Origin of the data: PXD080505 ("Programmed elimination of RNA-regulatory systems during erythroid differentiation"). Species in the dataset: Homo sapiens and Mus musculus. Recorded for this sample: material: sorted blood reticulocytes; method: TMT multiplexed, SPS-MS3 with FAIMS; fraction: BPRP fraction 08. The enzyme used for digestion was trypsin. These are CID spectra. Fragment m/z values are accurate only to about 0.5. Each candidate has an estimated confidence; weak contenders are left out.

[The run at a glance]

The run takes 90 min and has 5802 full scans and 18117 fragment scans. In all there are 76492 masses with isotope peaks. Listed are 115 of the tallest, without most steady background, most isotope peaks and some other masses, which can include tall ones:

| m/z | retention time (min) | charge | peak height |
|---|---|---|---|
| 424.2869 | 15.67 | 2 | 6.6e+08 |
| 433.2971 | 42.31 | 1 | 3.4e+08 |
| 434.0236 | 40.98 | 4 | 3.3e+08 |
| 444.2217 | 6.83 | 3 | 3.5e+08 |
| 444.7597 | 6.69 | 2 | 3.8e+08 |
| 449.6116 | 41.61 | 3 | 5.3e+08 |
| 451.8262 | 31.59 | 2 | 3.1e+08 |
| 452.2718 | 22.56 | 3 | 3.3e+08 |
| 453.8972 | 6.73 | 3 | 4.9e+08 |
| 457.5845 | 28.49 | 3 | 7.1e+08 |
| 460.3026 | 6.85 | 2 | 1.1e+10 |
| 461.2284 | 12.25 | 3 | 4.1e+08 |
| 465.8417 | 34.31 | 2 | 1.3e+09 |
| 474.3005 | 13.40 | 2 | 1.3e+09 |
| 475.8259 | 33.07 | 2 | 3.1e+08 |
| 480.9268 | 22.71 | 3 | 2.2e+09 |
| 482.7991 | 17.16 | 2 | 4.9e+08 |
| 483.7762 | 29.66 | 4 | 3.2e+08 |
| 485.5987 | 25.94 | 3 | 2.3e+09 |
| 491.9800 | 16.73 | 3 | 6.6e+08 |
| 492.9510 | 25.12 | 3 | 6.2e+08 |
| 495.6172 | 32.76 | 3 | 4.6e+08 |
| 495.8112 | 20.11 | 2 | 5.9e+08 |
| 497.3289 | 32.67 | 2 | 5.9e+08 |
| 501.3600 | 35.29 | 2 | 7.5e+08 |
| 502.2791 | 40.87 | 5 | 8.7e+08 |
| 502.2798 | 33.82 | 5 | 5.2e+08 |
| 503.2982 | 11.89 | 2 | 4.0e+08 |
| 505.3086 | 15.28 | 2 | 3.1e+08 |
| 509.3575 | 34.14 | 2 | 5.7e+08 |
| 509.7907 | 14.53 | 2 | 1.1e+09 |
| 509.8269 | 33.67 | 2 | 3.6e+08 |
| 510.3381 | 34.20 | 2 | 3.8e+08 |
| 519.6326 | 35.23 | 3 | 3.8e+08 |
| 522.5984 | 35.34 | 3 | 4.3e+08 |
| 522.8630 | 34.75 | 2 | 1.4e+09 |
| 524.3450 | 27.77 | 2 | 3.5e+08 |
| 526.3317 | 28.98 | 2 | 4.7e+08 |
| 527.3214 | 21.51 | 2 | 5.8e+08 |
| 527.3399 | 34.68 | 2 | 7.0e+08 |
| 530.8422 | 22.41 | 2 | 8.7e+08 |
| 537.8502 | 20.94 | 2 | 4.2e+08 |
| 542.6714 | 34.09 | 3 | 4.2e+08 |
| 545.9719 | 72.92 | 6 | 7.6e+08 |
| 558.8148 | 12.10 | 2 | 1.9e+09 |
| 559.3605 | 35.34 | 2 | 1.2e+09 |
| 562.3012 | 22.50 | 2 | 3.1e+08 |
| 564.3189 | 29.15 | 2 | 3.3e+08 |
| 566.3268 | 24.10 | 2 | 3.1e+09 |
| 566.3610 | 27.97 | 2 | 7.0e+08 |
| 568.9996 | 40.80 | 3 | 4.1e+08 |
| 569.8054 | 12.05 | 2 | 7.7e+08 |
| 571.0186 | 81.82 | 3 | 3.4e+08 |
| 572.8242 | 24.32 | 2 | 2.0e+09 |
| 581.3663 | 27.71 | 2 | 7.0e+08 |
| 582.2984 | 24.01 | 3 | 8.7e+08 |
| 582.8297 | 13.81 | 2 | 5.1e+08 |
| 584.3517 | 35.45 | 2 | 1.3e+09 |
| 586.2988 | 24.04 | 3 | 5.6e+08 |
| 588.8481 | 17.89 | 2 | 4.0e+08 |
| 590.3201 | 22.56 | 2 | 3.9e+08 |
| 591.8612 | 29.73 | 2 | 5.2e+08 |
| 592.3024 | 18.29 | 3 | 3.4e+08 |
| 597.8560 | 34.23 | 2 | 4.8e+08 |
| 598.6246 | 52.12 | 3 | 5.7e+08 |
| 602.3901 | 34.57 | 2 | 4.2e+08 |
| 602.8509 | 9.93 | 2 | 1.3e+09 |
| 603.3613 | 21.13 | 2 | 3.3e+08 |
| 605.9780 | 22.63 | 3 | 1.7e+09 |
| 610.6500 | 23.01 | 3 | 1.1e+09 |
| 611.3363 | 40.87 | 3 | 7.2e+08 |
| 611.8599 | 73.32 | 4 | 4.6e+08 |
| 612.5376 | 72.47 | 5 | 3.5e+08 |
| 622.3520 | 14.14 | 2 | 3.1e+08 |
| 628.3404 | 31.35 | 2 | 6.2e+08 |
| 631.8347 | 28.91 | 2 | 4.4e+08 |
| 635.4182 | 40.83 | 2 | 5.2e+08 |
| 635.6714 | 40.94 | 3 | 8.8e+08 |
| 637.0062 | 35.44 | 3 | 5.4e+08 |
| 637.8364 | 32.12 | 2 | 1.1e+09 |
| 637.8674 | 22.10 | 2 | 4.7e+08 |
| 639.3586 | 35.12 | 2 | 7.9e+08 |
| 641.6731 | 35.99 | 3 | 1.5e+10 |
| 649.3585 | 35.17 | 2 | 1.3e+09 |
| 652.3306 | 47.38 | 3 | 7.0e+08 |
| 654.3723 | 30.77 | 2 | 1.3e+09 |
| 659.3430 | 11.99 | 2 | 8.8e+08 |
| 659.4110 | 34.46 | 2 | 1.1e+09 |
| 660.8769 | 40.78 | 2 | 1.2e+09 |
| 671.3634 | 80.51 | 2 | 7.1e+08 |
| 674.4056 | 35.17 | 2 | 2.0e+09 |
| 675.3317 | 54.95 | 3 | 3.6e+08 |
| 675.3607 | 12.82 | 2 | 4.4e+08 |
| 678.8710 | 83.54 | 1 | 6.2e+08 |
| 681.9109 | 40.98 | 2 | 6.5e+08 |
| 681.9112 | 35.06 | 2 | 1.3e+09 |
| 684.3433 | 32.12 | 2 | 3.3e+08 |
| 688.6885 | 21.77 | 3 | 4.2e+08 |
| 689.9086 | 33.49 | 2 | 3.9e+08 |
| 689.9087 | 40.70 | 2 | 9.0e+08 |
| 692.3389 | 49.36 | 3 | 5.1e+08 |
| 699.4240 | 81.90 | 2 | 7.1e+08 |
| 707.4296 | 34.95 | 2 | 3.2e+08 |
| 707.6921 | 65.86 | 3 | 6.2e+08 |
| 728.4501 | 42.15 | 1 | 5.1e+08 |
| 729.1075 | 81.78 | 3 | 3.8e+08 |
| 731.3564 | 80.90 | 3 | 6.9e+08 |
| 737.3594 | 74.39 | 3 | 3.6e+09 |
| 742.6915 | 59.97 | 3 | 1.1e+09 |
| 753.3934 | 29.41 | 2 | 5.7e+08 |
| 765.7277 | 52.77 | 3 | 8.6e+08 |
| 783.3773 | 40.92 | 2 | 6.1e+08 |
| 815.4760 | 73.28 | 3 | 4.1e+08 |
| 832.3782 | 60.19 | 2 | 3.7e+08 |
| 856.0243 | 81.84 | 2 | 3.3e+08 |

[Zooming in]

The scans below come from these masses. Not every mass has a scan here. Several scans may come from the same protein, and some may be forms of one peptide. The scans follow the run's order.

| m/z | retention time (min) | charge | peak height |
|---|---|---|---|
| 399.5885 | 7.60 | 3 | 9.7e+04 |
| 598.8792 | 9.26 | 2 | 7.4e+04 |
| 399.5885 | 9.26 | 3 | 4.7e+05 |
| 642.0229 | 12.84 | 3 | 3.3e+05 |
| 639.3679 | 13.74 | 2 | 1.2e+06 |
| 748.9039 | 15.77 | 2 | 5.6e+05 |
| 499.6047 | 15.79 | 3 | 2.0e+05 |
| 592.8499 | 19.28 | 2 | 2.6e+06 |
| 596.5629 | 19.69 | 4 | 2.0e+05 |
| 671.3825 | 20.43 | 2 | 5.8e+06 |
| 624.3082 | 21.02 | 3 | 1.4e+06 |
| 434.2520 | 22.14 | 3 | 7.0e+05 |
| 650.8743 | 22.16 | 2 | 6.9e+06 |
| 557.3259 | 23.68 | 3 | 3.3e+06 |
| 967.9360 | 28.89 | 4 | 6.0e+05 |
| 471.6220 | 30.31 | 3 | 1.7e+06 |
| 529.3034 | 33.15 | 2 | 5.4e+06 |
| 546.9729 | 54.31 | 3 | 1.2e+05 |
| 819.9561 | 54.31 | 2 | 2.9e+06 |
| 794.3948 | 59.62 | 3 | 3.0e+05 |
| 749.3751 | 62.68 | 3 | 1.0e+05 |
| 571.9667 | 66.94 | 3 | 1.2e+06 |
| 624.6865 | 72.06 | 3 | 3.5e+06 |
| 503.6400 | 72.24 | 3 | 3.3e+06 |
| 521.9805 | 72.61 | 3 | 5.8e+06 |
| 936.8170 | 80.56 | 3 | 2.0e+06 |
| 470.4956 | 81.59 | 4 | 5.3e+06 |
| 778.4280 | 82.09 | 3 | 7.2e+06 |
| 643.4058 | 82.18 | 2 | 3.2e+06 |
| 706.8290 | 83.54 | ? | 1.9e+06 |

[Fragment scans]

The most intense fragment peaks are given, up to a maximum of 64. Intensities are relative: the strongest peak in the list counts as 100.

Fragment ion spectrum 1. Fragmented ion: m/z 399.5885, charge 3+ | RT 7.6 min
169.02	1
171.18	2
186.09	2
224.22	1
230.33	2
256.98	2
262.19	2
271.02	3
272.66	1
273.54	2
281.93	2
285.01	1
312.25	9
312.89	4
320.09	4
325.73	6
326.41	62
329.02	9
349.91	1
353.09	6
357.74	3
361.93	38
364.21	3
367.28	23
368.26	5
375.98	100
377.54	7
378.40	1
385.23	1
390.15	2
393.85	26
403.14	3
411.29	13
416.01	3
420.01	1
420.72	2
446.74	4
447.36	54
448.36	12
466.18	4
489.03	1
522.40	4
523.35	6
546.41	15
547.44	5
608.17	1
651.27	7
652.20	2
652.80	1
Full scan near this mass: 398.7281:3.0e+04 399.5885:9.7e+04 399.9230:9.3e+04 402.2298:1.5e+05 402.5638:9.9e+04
Possible peptides:
- [TMT6plex]-HVGQVAK[TMT6plex], 99%
Peak labels:
- b4++, 326.41
- b1, 367.28
- b1 isotope, 368.26
- b5++, 375.98
- precursor-H2O+++, 393.85
- b6++, 411.29
- y6++, 416.01
- y2, 447.36
- b3, 523.35
- y3, 546.41
- y3 isotope, 547.44
- b4, 651.27
- b4 isotope, 652.20

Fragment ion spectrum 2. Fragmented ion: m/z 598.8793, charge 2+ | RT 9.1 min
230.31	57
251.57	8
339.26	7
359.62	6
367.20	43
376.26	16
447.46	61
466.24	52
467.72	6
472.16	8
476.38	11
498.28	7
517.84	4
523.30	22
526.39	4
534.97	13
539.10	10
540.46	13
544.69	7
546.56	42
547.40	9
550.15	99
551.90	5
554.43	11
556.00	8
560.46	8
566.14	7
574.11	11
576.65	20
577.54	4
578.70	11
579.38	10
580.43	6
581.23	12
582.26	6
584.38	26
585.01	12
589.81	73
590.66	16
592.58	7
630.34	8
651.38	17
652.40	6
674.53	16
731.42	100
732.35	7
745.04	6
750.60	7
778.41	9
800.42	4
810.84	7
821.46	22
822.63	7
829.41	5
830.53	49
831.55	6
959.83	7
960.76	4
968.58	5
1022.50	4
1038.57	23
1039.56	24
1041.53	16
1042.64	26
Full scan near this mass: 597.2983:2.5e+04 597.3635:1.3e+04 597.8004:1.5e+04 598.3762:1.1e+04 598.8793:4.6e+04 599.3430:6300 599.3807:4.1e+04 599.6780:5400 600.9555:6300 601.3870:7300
The same neutral mass as scan 1, at another charge, but 2 min later. Recurring here: that scan's b1, b3, b4, y2 and y3.
Possible peptides:
- [TMT6plex]-HVGQVAK[TMT6plex], 99%
Peak labels:
- a1, 339.26
- b1, 367.20
- y1, 376.26
- y2, 447.46
- b2, 466.24
- b3, 523.30
- y3, 546.56
- y3 isotope, 547.40
- precursor-H2O++, 589.81
- b4, 651.38
- b4 isotope, 652.40
- y4, 674.53
- y5, 731.42
- b6, 821.46
- b6 isotope, 822.63
- y6, 830.53
- y6 isotope, 831.55

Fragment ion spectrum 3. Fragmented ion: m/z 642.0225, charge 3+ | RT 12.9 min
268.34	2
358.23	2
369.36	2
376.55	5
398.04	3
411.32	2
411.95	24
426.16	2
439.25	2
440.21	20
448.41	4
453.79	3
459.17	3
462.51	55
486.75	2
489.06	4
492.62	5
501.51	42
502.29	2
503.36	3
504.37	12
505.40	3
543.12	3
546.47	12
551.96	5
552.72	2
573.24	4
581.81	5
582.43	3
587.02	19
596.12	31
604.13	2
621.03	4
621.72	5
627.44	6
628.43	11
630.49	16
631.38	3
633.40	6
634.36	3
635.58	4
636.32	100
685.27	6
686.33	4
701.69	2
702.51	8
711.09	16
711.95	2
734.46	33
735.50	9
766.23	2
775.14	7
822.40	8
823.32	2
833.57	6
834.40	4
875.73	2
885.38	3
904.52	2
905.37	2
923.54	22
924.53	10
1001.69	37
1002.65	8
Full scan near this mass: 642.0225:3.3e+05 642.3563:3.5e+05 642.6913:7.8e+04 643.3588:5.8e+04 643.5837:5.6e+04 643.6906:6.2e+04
Possible peptides:
- [TMT6plex]-QTPEHTPAVTEQK[TMT6plex], 99%
Peak labels:
- b1, 358.23
- b5++, 411.95
- b6++, 462.51
- y7++, 501.51
- y2, 504.37
- y2 isotope, 505.40
- b8++, 546.47
- y8++, 551.96
- b9-H2O++, 587.02
- b9++, 596.12
- y3, 633.40
- y3 isotope, 634.36
- precursor-H2O+++, 636.32
- b11++, 711.09
- y4, 734.46
- y4 isotope, 735.50
- b5, 822.40
- b5 isotope, 823.32
- y5, 833.57
- y6, 904.52
- y6 isotope, 905.37
- b6, 923.54
- b6 isotope, 924.53
- y7, 1001.69
- y7 isotope, 1002.65

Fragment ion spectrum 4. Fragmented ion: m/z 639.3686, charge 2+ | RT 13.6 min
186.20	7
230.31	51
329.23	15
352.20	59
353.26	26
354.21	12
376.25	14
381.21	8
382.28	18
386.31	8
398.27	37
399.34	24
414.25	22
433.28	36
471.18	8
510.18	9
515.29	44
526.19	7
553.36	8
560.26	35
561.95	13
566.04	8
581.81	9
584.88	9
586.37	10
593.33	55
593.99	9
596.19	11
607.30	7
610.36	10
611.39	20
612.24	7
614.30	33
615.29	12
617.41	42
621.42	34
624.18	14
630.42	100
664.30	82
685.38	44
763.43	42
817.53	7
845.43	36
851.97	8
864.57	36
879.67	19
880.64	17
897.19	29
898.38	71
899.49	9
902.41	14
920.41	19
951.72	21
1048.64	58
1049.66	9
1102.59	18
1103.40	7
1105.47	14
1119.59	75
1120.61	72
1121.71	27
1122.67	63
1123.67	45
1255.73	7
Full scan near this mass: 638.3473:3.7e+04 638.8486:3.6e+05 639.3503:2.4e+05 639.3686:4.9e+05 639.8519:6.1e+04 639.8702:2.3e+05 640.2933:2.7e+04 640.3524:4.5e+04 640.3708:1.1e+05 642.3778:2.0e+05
Possible peptides:
- [TMT6plex]-PSTVAC[Carbamidomethyl]GK[TMT6plex], 99%
Peak labels:
- y1, 376.25
- y5++, 382.28
- a2, 386.31
- b2, 414.25
- y2, 433.28
- b3, 515.29
- a4, 586.37
- y3, 593.33
- b4, 614.30
- b4 isotope, 615.29
- precursor-H2O++, 630.42
- y4, 664.30
- b5, 685.38
- y5, 763.43
- a6, 817.53
- b6, 845.43
- y6, 864.57
- b7, 902.41

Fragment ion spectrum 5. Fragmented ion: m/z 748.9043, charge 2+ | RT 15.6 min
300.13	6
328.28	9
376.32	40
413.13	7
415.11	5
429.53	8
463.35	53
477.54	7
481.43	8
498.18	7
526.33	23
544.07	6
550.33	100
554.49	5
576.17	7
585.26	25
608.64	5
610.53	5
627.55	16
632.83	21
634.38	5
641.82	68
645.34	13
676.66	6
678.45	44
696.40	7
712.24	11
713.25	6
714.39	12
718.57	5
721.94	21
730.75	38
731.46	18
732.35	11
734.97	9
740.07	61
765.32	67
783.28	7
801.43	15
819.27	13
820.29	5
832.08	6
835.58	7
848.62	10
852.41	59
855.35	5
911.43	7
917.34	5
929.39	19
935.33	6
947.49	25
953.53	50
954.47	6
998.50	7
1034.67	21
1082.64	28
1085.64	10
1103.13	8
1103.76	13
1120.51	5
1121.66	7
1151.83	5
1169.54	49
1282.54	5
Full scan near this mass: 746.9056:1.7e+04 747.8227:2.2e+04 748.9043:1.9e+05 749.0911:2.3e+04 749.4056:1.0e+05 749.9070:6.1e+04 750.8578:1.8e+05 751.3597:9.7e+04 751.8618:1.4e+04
Possible peptides:
- TLLSETSSQSSK[TMT6plex], 99%
Peak labels:
- b3, 328.28
- y1, 376.32
- y2, 463.35
- b5-H2O, 526.33
- y3, 550.33
- y9++, 585.26
- y10-H2O++, 632.83
- y10++, 641.82
- b6, 645.34
- y4, 678.45
- b7-H2O, 714.39
- precursor-H2O++, 740.07
- y5, 765.32
- b8-H2O, 801.43
- y6, 852.41
- b9-H2O, 929.39
- b9, 947.49
- y7, 953.53
- y7 isotope, 954.47
- y8, 1082.64
- b11, 1121.66
- y9, 1169.54
- y10, 1282.54

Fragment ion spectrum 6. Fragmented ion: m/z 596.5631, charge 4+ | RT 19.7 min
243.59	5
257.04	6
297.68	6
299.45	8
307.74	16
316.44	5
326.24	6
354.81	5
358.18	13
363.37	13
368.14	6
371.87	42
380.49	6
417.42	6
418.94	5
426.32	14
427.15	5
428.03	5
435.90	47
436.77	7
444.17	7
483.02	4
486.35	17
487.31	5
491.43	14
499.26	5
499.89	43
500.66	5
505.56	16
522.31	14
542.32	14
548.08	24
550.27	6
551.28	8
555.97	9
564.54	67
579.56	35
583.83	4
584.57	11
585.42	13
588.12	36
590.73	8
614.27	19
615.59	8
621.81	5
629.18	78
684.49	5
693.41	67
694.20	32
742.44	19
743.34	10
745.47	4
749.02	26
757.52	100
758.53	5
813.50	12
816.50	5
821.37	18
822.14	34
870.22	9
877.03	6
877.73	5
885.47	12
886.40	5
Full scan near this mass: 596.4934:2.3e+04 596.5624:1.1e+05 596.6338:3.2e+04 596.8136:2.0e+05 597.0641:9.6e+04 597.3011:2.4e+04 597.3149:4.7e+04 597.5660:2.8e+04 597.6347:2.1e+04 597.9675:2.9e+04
Possible peptides:
- [TMT6plex]-QQQQQQEVDRPGPLSYPR, 99%
Peak labels:
- b3++, 307.74
- b1, 358.18
- b4++, 371.87
- b5++, 435.90
- b2, 486.35
- b2 isotope, 487.31
- y13+++, 505.56
- y4, 522.31
- y14+++, 548.08
- y10++, 579.56
- y11++, 629.18
- y12++, 693.41
- b4, 742.44
- b4 isotope, 743.34
- y13++, 757.52
- y14++, 821.37
- y15++, 885.47

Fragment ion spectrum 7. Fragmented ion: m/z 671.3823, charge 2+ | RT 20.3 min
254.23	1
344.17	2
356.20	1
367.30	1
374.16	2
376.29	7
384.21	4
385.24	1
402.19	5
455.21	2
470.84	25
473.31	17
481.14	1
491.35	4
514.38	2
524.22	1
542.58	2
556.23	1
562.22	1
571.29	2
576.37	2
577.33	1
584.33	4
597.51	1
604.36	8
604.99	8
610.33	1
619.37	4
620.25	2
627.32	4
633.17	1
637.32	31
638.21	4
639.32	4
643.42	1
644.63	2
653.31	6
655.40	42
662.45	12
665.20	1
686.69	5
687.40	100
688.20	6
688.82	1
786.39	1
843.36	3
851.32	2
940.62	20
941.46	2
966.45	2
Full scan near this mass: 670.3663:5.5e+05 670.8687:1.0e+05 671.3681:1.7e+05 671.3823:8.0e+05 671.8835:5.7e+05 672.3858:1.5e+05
Possible peptides:
- LSGGSPGVPVDK[TMT6plex], 99%
Peak labels:
- y1, 376.29
- b5-H2O, 384.21
- b5-H2O isotope, 385.24
- b5, 402.19
- y7++, 470.84
- y2-H2O, 473.31
- y2, 491.35
- y8++, 514.38
- y10++, 571.29
- a8, 627.32
- b8-H2O, 637.32
- b8-H2O isotope, 638.21
- b8, 655.40
- precursor-H2O++, 662.45
- y4, 687.40
- y4 isotope, 688.20
- b10, 851.32
- y7, 940.62
- y7 isotope, 941.46
- b11, 966.45

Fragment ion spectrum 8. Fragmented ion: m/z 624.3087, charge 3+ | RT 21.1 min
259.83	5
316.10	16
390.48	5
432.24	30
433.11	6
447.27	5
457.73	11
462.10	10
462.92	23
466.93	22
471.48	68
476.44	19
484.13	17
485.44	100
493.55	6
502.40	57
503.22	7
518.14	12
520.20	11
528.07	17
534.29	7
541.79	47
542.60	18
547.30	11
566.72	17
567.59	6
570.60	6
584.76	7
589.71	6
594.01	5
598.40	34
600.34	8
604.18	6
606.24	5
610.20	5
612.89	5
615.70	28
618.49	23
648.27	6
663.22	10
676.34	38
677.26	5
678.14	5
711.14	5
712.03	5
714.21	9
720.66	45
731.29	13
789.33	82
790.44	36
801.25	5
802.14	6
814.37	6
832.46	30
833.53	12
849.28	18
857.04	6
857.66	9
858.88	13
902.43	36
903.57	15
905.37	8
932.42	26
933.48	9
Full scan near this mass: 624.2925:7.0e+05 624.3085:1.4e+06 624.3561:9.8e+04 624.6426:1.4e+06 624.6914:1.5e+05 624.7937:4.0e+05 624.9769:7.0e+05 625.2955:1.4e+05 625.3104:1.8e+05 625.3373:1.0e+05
Possible peptides:
- [TMT6plex]-C[Carbamidomethyl]QVNTHIIEDC[Carbamidomethyl]PR, 99%
Peak labels:
- y3, 432.24
- y3 isotope, 433.11
- b6-H2O++, 476.44
- b6++, 485.44
- y8++, 520.20
- b7++, 541.79
- y4, 547.30
- b8++, 598.40
- b3-NH3, 600.34
- precursor-H2O+++, 618.49
- b9++, 663.22
- y5, 676.34
- y5 isotope, 677.26
- b10++, 720.66
- b4, 731.29
- y6, 789.33
- y6 isotope, 790.44
- b5-H2O, 814.37
- b5, 832.46
- b5 isotope, 833.53
- b12++, 849.28
- y7, 902.43
- y7 isotope, 903.57

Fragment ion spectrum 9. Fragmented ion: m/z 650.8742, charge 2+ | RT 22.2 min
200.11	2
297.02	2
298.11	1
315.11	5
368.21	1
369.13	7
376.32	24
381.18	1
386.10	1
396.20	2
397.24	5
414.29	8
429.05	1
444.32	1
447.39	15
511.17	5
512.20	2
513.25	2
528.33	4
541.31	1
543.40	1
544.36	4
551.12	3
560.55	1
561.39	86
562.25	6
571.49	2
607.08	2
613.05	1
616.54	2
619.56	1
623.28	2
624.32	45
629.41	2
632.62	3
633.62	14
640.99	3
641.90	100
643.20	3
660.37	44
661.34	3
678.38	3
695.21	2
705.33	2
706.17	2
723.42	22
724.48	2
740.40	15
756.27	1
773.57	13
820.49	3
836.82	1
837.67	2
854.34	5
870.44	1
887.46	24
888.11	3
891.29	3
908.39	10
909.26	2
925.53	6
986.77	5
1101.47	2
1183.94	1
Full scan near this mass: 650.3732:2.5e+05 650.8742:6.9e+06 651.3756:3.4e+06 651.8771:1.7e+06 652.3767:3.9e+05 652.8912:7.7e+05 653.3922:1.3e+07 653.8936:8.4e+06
Possible peptides:
- QADVNLVNAK[TMT6plex], 99%
Peak labels:
- b3, 315.11
- y1, 376.32
- b4-H2O, 396.20
- b4-NH3, 397.24
- b4, 414.29
- y2, 447.39
- b5-NH3, 511.17
- b5, 528.33
- y3-NH3, 544.36
- y3, 561.39
- y3 isotope, 562.25
- b6-NH3, 624.32
- precursor-H2O++, 641.90
- y4, 660.37
- y4 isotope, 661.34
- b7-NH3, 723.42
- b7-NH3 isotope, 724.48
- b7, 740.40
- y5, 773.57
- b8, 854.34
- y6, 887.46
- b9-NH3, 908.39
- b9-NH3 isotope, 909.26
- b9, 925.53
- y7, 986.77

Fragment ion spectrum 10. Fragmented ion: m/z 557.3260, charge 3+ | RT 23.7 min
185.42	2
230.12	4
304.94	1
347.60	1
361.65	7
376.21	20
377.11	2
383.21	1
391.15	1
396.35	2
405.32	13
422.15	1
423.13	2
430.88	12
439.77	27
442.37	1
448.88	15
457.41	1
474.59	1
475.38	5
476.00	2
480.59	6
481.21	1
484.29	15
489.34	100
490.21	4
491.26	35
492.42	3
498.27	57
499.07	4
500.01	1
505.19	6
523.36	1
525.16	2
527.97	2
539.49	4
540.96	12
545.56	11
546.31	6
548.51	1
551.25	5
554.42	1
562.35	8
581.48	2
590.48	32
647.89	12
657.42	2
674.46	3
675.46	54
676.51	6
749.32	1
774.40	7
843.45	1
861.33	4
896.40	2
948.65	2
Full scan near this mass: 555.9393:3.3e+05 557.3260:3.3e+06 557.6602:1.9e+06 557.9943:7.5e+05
Possible peptides:
- [TMT6plex]-IAHGNSSVLADK[TMT6plex], 99%
Peak labels:
- b5++, 361.65
- y1, 376.21
- y1 isotope, 377.11
- b6++, 405.32
- b7-H2O++, 439.77
- b7++, 448.88
- b8-H2O++, 489.34
- y2, 491.26
- y2 isotope, 492.42
- b8++, 498.27
- y3, 562.35
- b10++, 590.48
- b11++, 647.89
- y4, 675.46
- y4 isotope, 676.51
- y5, 774.40
- y6, 861.33
- b7, 896.40
- y7, 948.65

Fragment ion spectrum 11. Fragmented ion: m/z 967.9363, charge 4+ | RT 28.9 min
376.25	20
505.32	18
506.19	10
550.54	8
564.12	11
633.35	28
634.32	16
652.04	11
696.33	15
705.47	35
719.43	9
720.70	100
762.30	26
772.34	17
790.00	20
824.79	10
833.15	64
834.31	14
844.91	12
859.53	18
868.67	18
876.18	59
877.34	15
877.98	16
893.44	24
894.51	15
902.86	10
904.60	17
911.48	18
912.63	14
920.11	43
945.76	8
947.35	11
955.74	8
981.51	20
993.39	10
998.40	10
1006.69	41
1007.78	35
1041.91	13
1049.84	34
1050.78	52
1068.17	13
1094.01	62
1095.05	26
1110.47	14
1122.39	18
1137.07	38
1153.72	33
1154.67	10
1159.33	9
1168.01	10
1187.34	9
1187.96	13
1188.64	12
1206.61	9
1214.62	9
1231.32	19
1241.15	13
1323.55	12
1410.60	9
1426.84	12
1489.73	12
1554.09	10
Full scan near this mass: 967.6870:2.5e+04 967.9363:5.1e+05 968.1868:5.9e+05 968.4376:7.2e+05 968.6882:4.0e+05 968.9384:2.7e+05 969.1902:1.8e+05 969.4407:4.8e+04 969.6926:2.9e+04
Possible peptides:
- [TMT6plex]-TSGSGTPSGSSADSSTSSSSSSSGAFSSSYAMEQEK[TMT6plex], 90%
Peak labels:
- y1, 376.25
- y2, 505.32
- y3, 633.35
- y4, 762.30
- y14++, 876.18
- y5, 893.44
- y5 isotope, 894.51
- y17++, 1006.69
- y18++, 1049.84
- y20++, 1137.07
- b12-H2O, 1188.64
- b12, 1206.61
- y8, 1214.62
- y22++, 1231.32
- b26++, 1241.15
- b32++, 1554.09

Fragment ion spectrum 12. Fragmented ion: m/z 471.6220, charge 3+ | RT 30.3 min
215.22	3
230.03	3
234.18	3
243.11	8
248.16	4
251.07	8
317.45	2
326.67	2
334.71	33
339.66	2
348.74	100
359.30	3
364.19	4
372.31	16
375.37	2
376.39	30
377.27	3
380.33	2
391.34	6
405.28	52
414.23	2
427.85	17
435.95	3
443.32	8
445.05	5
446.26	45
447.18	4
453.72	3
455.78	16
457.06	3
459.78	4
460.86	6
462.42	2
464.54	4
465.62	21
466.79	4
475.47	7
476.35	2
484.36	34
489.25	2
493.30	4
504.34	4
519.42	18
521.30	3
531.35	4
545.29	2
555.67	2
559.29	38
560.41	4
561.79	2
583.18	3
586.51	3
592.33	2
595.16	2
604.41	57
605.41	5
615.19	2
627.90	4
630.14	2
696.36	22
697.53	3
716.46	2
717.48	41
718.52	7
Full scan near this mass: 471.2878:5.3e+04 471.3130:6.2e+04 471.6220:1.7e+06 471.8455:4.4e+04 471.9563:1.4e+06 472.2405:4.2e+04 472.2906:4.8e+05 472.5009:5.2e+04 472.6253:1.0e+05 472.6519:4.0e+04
Possible peptides:
- [TMT6plex]-SELHLEVK[TMT6plex], 99%
Peak labels:
- b4++, 348.74
- y1, 376.39
- y1 isotope, 377.27
- b5++, 405.28
- y5++, 427.85
- b2, 446.26
- b2 isotope, 447.18
- precursor-H2O+++, 465.62
- y6++, 484.36
- b7++, 519.42
- a3, 531.35
- b3, 559.29
- b3 isotope, 560.41
- y3, 604.41
- y3 isotope, 605.41
- b4, 696.36
- b4 isotope, 697.53
- y4, 717.48
- y4 isotope, 718.52

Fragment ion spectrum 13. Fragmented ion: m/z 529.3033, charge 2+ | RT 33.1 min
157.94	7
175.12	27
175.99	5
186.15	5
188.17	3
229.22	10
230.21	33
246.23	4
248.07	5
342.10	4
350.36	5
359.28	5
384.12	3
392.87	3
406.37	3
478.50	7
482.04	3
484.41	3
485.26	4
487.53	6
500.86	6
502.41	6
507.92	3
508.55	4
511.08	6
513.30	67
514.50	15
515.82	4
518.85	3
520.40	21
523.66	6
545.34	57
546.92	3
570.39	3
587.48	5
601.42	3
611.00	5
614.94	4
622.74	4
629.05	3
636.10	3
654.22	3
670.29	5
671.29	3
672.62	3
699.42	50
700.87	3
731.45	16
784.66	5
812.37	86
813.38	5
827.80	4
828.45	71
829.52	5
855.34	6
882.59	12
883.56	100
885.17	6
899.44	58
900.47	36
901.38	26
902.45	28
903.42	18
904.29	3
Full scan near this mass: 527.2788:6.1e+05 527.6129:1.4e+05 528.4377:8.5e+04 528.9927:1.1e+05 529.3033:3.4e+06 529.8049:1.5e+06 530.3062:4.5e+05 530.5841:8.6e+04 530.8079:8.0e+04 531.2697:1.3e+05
Possible peptides:
- [TMT6plex]-PGEWLAR, 99%
Peak labels:
- y1, 175.12
- y2-NH3, 229.22
- y2, 246.23
- y3, 359.28
- a3, 485.26
- b3, 513.30
- precursor-H2O++, 520.40
- y4, 545.34
- b4, 699.42
- y6, 731.45
- b5, 812.37
- b5 isotope, 813.38
- b6, 883.56

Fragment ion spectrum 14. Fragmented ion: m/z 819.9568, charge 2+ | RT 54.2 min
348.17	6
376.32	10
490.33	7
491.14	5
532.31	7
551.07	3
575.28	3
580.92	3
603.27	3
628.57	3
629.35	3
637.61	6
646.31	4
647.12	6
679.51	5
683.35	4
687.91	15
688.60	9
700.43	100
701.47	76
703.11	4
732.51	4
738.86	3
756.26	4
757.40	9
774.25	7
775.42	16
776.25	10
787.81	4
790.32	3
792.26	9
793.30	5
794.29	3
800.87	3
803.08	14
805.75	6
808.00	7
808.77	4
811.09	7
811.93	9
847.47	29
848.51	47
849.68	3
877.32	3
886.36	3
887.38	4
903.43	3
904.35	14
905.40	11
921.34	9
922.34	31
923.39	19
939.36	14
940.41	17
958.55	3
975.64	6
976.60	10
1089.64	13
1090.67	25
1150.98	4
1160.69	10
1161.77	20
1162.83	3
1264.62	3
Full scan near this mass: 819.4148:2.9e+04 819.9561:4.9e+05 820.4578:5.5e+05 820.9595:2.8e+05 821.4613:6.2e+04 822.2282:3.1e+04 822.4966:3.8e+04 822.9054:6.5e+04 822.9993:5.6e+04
Possible peptides:
- TYTIANQFPLNK[TMT6plex], 99%
Peak labels:
- b3-H2O, 348.17
- y1, 376.32
- y2, 490.33
- b5-H2O, 532.31
- y8++, 580.92
- y3, 603.27
- b6-H2O, 646.31
- y4-NH3, 683.35
- y10++, 687.91
- y4, 700.43
- b7-NH3, 775.42
- b7-NH3 isotope, 776.25
- b7, 792.26
- b7 isotope, 793.30
- precursor-H2O++, 811.09
- precursor-NH3++, 811.93
- y5, 847.47
- b8-H2O, 921.34
- b8-NH3, 922.34
- b8-NH3 isotope, 923.39
- b8, 939.36
- y6-NH3, 958.55
- y6, 975.64
- y7, 1089.64
- y8, 1160.69

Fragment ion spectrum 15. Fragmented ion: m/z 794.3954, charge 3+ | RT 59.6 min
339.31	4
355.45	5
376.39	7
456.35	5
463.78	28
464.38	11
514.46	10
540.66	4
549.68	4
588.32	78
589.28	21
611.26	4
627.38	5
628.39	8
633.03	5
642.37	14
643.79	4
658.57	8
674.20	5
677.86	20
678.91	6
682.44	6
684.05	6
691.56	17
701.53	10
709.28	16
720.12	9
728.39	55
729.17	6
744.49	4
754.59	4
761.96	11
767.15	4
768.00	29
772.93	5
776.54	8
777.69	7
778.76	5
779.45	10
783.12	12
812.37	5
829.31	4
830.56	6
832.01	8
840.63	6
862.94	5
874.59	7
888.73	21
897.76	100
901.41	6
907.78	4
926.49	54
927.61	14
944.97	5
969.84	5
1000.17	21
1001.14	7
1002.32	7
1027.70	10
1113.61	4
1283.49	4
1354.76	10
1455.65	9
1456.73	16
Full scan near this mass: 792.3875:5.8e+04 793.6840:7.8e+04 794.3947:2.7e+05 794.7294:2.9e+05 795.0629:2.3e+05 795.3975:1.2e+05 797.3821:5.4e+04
Possible peptides:
- [TMT6plex]-GSMTM[Oxidation]SC[Carbamidomethyl]PWATPQLPDK[TMT6plex], 80%
- [TMT6plex]-GSM[Oxidation]TMSC[Carbamidomethyl]PWATPQLPDK[TMT6plex], 20%
Peak labels under the best match:
- y1, 376.39
- y6++, 463.78
- y7++, 514.46
- y3, 588.32
- y3 isotope, 589.28
- b9++, 642.37
- b10++, 677.86
- y10++, 691.56
- y4, 701.53
- b11++, 728.39
- b12-H2O++, 768.00
- b13-H2O++, 832.01
- y13++ or b14-H2O++, 888.73
- b14++, 897.76
- y6, 926.49
- y6 isotope, 927.61
- y7, 1027.70
- b9, 1283.49
- b10, 1354.76
- b11, 1455.65

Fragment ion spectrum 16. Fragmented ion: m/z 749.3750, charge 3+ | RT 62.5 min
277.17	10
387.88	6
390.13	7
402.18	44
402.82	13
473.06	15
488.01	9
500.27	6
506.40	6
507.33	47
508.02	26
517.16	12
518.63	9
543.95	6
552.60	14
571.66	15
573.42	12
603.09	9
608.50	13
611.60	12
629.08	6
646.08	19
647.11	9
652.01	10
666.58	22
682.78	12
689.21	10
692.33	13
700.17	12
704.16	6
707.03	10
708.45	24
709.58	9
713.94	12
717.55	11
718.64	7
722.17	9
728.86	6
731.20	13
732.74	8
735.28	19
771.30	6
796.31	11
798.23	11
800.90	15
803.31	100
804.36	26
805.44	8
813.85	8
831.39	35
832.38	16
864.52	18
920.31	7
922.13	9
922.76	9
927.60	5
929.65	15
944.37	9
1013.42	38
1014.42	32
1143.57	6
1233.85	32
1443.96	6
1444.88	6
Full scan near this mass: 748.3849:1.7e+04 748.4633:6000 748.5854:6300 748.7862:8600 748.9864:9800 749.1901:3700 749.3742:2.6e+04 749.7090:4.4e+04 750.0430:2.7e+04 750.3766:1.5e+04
Possible peptides:
- LYLQQGQLC[Carbamidomethyl]EPLPSLDESR, 99%
Peak labels:
- b2, 277.17
- b3, 390.13
- y7++, 402.18
- b4-H2O, 500.27
- y9++, 507.33
- b9-H2O++, 543.95
- b9++, 552.60
- y10++, 571.66
- y11++, 652.01
- y6-NH3, 689.21
- y12++, 708.45
- b12++, 722.17
- b13++, 771.30
- y14++, 800.90
- y7, 803.31
- y7 isotope, 804.36
- b7, 831.39
- b7 isotope, 832.38
- b8, 944.37
- y9, 1013.42

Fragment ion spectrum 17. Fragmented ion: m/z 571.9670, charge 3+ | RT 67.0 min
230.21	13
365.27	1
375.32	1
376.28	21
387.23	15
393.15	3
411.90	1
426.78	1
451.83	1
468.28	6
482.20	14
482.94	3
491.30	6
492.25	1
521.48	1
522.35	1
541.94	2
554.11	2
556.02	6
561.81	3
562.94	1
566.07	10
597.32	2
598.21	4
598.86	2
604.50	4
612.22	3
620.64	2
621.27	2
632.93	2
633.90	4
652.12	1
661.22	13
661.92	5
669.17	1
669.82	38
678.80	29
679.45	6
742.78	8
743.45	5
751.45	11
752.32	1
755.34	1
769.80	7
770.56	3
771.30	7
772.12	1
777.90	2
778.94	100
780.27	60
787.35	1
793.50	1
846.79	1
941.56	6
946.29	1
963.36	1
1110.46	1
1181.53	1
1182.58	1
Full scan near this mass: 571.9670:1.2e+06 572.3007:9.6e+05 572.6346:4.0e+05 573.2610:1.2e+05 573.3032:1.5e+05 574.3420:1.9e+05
Possible peptides:
- [TMT6plex]-YGASFGEFIDK[TMT6plex] plus a sodium ion in place of a proton (+21.982 Da), site not determined, 40%
Peak labels:
- y1, 376.28
- b1, 393.15
- b7++, 482.20
- y2, 491.30
- y2 isotope, 492.25
- b8++, 556.02
- precursor-H2O+++, 566.07
- y3, 604.50
- b9++, 612.22
- y10++ or b10-H2O++, 661.22
- b10++, 669.82
- y4, 751.45
- y4 isotope, 752.32
- y6-H2O, 941.56

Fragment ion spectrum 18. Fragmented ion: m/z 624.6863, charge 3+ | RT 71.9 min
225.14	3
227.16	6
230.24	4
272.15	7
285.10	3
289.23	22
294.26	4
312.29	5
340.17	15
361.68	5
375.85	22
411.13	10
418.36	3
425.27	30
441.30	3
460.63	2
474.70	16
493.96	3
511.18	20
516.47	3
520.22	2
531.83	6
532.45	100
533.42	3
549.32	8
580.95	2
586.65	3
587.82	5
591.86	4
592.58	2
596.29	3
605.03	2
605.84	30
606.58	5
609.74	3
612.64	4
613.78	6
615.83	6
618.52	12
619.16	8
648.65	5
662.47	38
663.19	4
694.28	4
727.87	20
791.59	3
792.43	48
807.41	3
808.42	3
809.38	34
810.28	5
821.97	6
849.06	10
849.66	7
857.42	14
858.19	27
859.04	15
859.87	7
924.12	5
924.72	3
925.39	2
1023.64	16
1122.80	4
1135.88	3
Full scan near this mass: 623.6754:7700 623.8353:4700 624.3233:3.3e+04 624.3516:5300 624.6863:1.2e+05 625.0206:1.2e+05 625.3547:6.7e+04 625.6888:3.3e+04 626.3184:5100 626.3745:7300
Possible peptides:
- [TMT6plex]-K[TMT6plex]YVVDFLMENR, 99%
Peak labels:
- y2, 289.23
- b2++, 375.85
- y3, 418.36
- b3++, 425.27
- b4++, 474.70
- b5++, 532.45
- y4, 549.32
- b6++, 605.84
- precursor-H2O+++, 619.16
- y5 or b7++, 662.47
- b8++, 727.87
- b9++, 792.43
- y6, 809.38
- y6 isotope, 810.28
- y8, 1023.64
- y9, 1122.80

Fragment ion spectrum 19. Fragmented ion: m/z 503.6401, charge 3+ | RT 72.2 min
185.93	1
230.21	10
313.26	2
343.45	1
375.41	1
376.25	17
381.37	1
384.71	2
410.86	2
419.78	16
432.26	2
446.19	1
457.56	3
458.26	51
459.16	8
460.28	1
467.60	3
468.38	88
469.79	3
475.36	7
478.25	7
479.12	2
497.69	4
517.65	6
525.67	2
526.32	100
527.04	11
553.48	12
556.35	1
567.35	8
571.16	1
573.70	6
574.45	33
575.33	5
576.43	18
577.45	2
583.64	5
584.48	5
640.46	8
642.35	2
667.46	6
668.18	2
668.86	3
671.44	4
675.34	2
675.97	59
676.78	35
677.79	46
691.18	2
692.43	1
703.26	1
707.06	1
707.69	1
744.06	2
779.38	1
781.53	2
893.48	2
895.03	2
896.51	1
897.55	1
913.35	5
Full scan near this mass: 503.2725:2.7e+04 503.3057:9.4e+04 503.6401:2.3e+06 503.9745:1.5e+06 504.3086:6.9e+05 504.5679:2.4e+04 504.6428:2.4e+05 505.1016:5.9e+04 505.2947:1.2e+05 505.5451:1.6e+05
Possible peptides:
- [TMT6plex]-IDLAVGDVVK[TMT6plex] + a sodium ion in place of a proton (+21.982 Da) (site open), 90%
Peak labels:
- y1, 376.25
- b2, 458.26
- b2 isotope, 459.16
- b7++, 468.38
- y7++, 469.79
- y2, 475.36
- precursor-H2O+++, 497.69
- y8++, 526.32
- b3-H2O, 553.48
- b9++, 567.35
- y3, 574.45
- y3 isotope, 575.33

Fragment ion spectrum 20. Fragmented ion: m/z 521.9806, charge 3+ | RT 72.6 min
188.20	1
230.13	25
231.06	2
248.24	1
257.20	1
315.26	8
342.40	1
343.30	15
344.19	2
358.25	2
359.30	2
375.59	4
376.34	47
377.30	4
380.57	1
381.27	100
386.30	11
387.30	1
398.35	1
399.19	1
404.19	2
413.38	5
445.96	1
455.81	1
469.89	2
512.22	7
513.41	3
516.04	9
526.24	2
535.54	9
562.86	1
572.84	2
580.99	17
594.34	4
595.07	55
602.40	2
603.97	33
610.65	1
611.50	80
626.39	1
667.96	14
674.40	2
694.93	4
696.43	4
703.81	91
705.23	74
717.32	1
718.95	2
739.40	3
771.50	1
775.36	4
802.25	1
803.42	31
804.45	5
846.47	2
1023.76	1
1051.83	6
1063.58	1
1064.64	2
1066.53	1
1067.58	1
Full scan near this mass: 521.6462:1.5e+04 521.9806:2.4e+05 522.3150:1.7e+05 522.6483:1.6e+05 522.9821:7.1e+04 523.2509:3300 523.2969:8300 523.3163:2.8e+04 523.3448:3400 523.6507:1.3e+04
Possible peptides:
- [TMT6plex]-LPSFELLHK[TMT6plex] with a sodium ion in place of a proton (+21.982 Da) (unlocalised), 90%
Peak labels:
- a1, 315.26
- b1, 343.30
- y1, 376.34
- y1 isotope, 377.30
- b5++, 413.38
- precursor-H2O+++, 516.04
- b8++, 595.07
- y8++, 611.50
- b4, 674.40
- y4, 739.40
- b7, 1051.83

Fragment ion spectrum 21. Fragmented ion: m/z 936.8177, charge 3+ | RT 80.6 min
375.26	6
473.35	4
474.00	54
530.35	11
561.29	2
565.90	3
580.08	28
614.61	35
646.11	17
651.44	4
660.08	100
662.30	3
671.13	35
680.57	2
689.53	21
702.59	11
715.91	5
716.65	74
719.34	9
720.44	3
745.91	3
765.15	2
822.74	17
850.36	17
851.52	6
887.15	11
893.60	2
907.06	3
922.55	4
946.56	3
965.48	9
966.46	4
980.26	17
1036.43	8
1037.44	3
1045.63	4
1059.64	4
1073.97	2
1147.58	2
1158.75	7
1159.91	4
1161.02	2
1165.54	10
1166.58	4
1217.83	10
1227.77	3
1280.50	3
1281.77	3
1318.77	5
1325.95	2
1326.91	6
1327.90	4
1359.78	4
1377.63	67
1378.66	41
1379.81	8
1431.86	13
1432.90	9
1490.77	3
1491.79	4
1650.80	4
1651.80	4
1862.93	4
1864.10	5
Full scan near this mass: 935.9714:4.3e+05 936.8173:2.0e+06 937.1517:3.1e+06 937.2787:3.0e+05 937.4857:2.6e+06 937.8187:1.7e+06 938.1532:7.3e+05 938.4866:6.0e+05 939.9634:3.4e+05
Possible peptides:
- [TMT6plex]-MK[TMT6plex]LDIVC[Carbamidomethyl]IPDEADMGTADSLR, 99%
Peak labels:
- y3, 375.26
- b4++, 474.00
- b5++, 530.35
- y5, 561.29
- b6++, 580.08
- b7++, 660.08
- y6, 662.30
- y13++, 689.53
- b8++, 716.65
- y7, 719.34
- y7 isotope, 720.44
- y14++, 745.91
- b10++, 822.74
- y8, 850.36
- y8 isotope, 851.52
- b11++, 887.15
- b12++, 922.55
- b4, 946.56
- y9, 965.48
- y9 isotope, 966.46
- b13++, 980.26
- y10, 1036.43
- y10 isotope, 1037.44
- b14++, 1045.63
- b5, 1059.64
- b6, 1158.75
- b6 isotope, 1159.91
- y11, 1165.54
- y11 isotope, 1166.58
- b18++, 1217.83
- y12, 1280.50
- b7, 1318.77
- y13, 1377.63
- y13 isotope, 1378.66
- b8, 1431.86
- b8 isotope, 1432.90
- y14, 1490.77
- y15, 1650.80
- y15 isotope, 1651.80
- y17, 1862.93
- y17 isotope, 1864.10

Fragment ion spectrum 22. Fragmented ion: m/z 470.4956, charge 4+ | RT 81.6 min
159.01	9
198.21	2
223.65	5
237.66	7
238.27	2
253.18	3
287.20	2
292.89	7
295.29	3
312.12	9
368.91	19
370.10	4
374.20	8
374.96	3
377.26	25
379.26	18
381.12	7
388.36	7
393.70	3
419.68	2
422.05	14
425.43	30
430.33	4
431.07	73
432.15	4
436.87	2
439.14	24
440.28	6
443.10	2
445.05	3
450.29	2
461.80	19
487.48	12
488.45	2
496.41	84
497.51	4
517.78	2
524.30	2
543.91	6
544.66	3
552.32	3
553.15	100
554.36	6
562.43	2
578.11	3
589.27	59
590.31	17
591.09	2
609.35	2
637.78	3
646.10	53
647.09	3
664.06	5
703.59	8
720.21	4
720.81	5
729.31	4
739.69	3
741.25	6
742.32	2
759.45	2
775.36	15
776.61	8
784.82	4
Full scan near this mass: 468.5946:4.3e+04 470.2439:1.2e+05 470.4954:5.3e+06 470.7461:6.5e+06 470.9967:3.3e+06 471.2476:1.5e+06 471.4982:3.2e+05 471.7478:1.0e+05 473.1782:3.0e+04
Possible peptides:
- [TMT6plex]-FPDWLDHWLQHR, 99%
Peak labels:
- immonium W, 159.01
- y2, 312.12
- y8+++, 368.91
- b1, 377.26
- y9+++, 431.07
- y6++, 439.14
- y7++, 496.41
- y4 or y8++, 553.15
- b3, 589.27
- b3 isotope, 590.31
- y9++, 646.10
- y10++, 703.59
- b4, 775.36

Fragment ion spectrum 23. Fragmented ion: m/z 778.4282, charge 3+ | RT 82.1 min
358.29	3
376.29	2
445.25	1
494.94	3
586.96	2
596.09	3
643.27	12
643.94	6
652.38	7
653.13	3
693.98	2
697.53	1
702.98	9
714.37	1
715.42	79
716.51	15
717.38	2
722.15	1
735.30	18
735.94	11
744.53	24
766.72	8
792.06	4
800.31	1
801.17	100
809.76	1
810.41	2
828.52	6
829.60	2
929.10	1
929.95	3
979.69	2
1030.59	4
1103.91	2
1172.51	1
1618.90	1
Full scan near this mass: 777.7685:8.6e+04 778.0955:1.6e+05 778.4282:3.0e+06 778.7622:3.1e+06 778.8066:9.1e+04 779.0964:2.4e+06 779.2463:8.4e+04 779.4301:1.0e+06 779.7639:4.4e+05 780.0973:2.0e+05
Possible peptides:
- [TMT6plex]-GSAPSDMLDSLTTIPELK[TMT6plex], 90%
Peak labels:
- y1, 376.29
- b3, 445.25
- b8++, 494.94
- b10++, 596.09
- b11-H2O++, 643.27
- b11++, 652.38
- b12-H2O++, 693.98
- b12++, 702.98
- y4, 715.42
- y4 isotope, 716.51
- b13-H2O++ or b6, 744.53
- b14-H2O++, 801.17
- y5, 828.52
- y5 isotope, 829.60
- y7, 1030.59
- b14, 1618.90

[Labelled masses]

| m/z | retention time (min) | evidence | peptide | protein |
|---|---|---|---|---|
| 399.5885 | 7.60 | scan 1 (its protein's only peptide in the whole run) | [TMT6plex]-HVGQVAK[TMT6plex] | Nudcd1 (rests on one peptide) |
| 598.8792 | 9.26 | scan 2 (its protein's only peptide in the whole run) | [TMT6plex]-HVGQVAK[TMT6plex] | Nudcd1 (rests on one peptide) |
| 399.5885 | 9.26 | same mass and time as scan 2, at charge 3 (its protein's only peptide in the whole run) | [TMT6plex]-HVGQVAK[TMT6plex] | Nudcd1 (rests on one peptide) |
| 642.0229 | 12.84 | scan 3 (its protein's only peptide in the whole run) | [TMT6plex]-QTPEHTPAVTEQK[TMT6plex] | Dnaja4 (rests on one peptide) |
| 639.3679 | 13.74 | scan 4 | [TMT6plex]-PSTVAC[Carbamidomethyl]GK[TMT6plex] | Larp4b |
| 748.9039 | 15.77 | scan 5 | TLLSETSSQSSK[TMT6plex] | Usp24 |
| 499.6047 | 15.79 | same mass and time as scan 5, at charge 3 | TLLSETSSQSSK[TMT6plex] | Usp24 |
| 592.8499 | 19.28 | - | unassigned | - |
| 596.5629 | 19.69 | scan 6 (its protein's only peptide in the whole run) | [TMT6plex]-QQQQQQEVDRPGPLSYPR | Atxn3 (rests on one peptide) |
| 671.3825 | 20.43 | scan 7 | LSGGSPGVPVDK[TMT6plex] | Mthfd1l |
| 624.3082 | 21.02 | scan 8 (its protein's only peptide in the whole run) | [TMT6plex]-C[Carbamidomethyl]QVNTHIIEDC[Carbamidomethyl]PR | Traf6 (rests on one peptide) |
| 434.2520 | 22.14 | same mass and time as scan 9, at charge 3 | QADVNLVNAK[TMT6plex] | Phgdh |
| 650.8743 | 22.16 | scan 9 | QADVNLVNAK[TMT6plex] | Phgdh |
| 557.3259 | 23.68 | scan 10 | [TMT6plex]-IAHGNSSVLADK[TMT6plex] | Mthfd1l |
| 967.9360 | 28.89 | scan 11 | [TMT6plex]-TSGSGTPSGSSADSSTSSSSSSSGAFSSSYAMEQEK[TMT6plex] | Usp24 |
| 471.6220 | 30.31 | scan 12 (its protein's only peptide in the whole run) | [TMT6plex]-SELHLEVK[TMT6plex] | Pacsin2 (rests on one peptide) |
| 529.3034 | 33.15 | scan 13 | [TMT6plex]-PGEWLAR | Htatip2 |
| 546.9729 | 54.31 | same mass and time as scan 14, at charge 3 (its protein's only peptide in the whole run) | TYTIANQFPLNK[TMT6plex] | Farsb (rests on one peptide) |
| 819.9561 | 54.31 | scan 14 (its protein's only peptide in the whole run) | TYTIANQFPLNK[TMT6plex] | Farsb (rests on one peptide) |
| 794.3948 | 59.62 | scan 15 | [TMT6plex]-GSMTM[Oxidation]SC[Carbamidomethyl]PWATPQLPDK[TMT6plex] (site uncertain) | Mthfd1l |
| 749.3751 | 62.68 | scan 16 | LYLQQGQLC[Carbamidomethyl]EPLPSLDESR | Naprt |
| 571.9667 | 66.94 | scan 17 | [TMT6plex]-YGASFGEFIDK[TMT6plex] with a sodium ion in place of a proton (+21.982 Da); the site is not settled (only a guess) | Atp5pb, if the peptide is right |
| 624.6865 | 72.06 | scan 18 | [TMT6plex]-K[TMT6plex]YVVDFLMENR | Eif2b3 |
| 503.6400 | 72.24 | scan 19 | [TMT6plex]-IDLAVGDVVK[TMT6plex], carrying a sodium ion in place of a proton (+21.982 Da) at an undetermined site | Fermt3 |
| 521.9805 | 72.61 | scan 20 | [TMT6plex]-LPSFELLHK[TMT6plex] and a sodium ion in place of a proton (+21.982 Da), position not fixed by the fragments | Ddb1 |
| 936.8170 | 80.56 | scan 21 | [TMT6plex]-MK[TMT6plex]LDIVC[Carbamidomethyl]IPDEADMGTADSLR | Eif2b3 |
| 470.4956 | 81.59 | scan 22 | [TMT6plex]-FPDWLDHWLQHR | Steap3 |
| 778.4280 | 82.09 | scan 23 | [TMT6plex]-GSAPSDMLDSLTTIPELK[TMT6plex] | Fermt3 |
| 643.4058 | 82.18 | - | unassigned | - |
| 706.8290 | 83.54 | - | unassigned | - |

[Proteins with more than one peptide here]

- Scans 5 and 11: 2 peptides of Ubiquitin carboxyl-terminal hydrolase 24 (Usp24, B1AY13). These scans cover residues 1031-1066 and 1126-1137 of its 2617 residues.
- Scans 7, 10 and 15: 3 peptides of Monofunctional C1-tetrahydrofolate synthase, mitochondrial (Mthfd1l, Q3V3R1). These scans cover residues 243-259, 299-310 and 684-695 of its 977 residues.
- Scans 18 and 21: 2 peptides of Translation initiation factor eIF2B subunit gamma (Eif2b3, B1AUN2). These scans cover residues 71-91 and 209-219 of its 452 residues.
- Scans 19 and 23: 2 peptides of Fermitin family homolog 3 (Fermt3, Q8K1B8). These scans cover residues 336-353 and 579-588 of its 665 residues.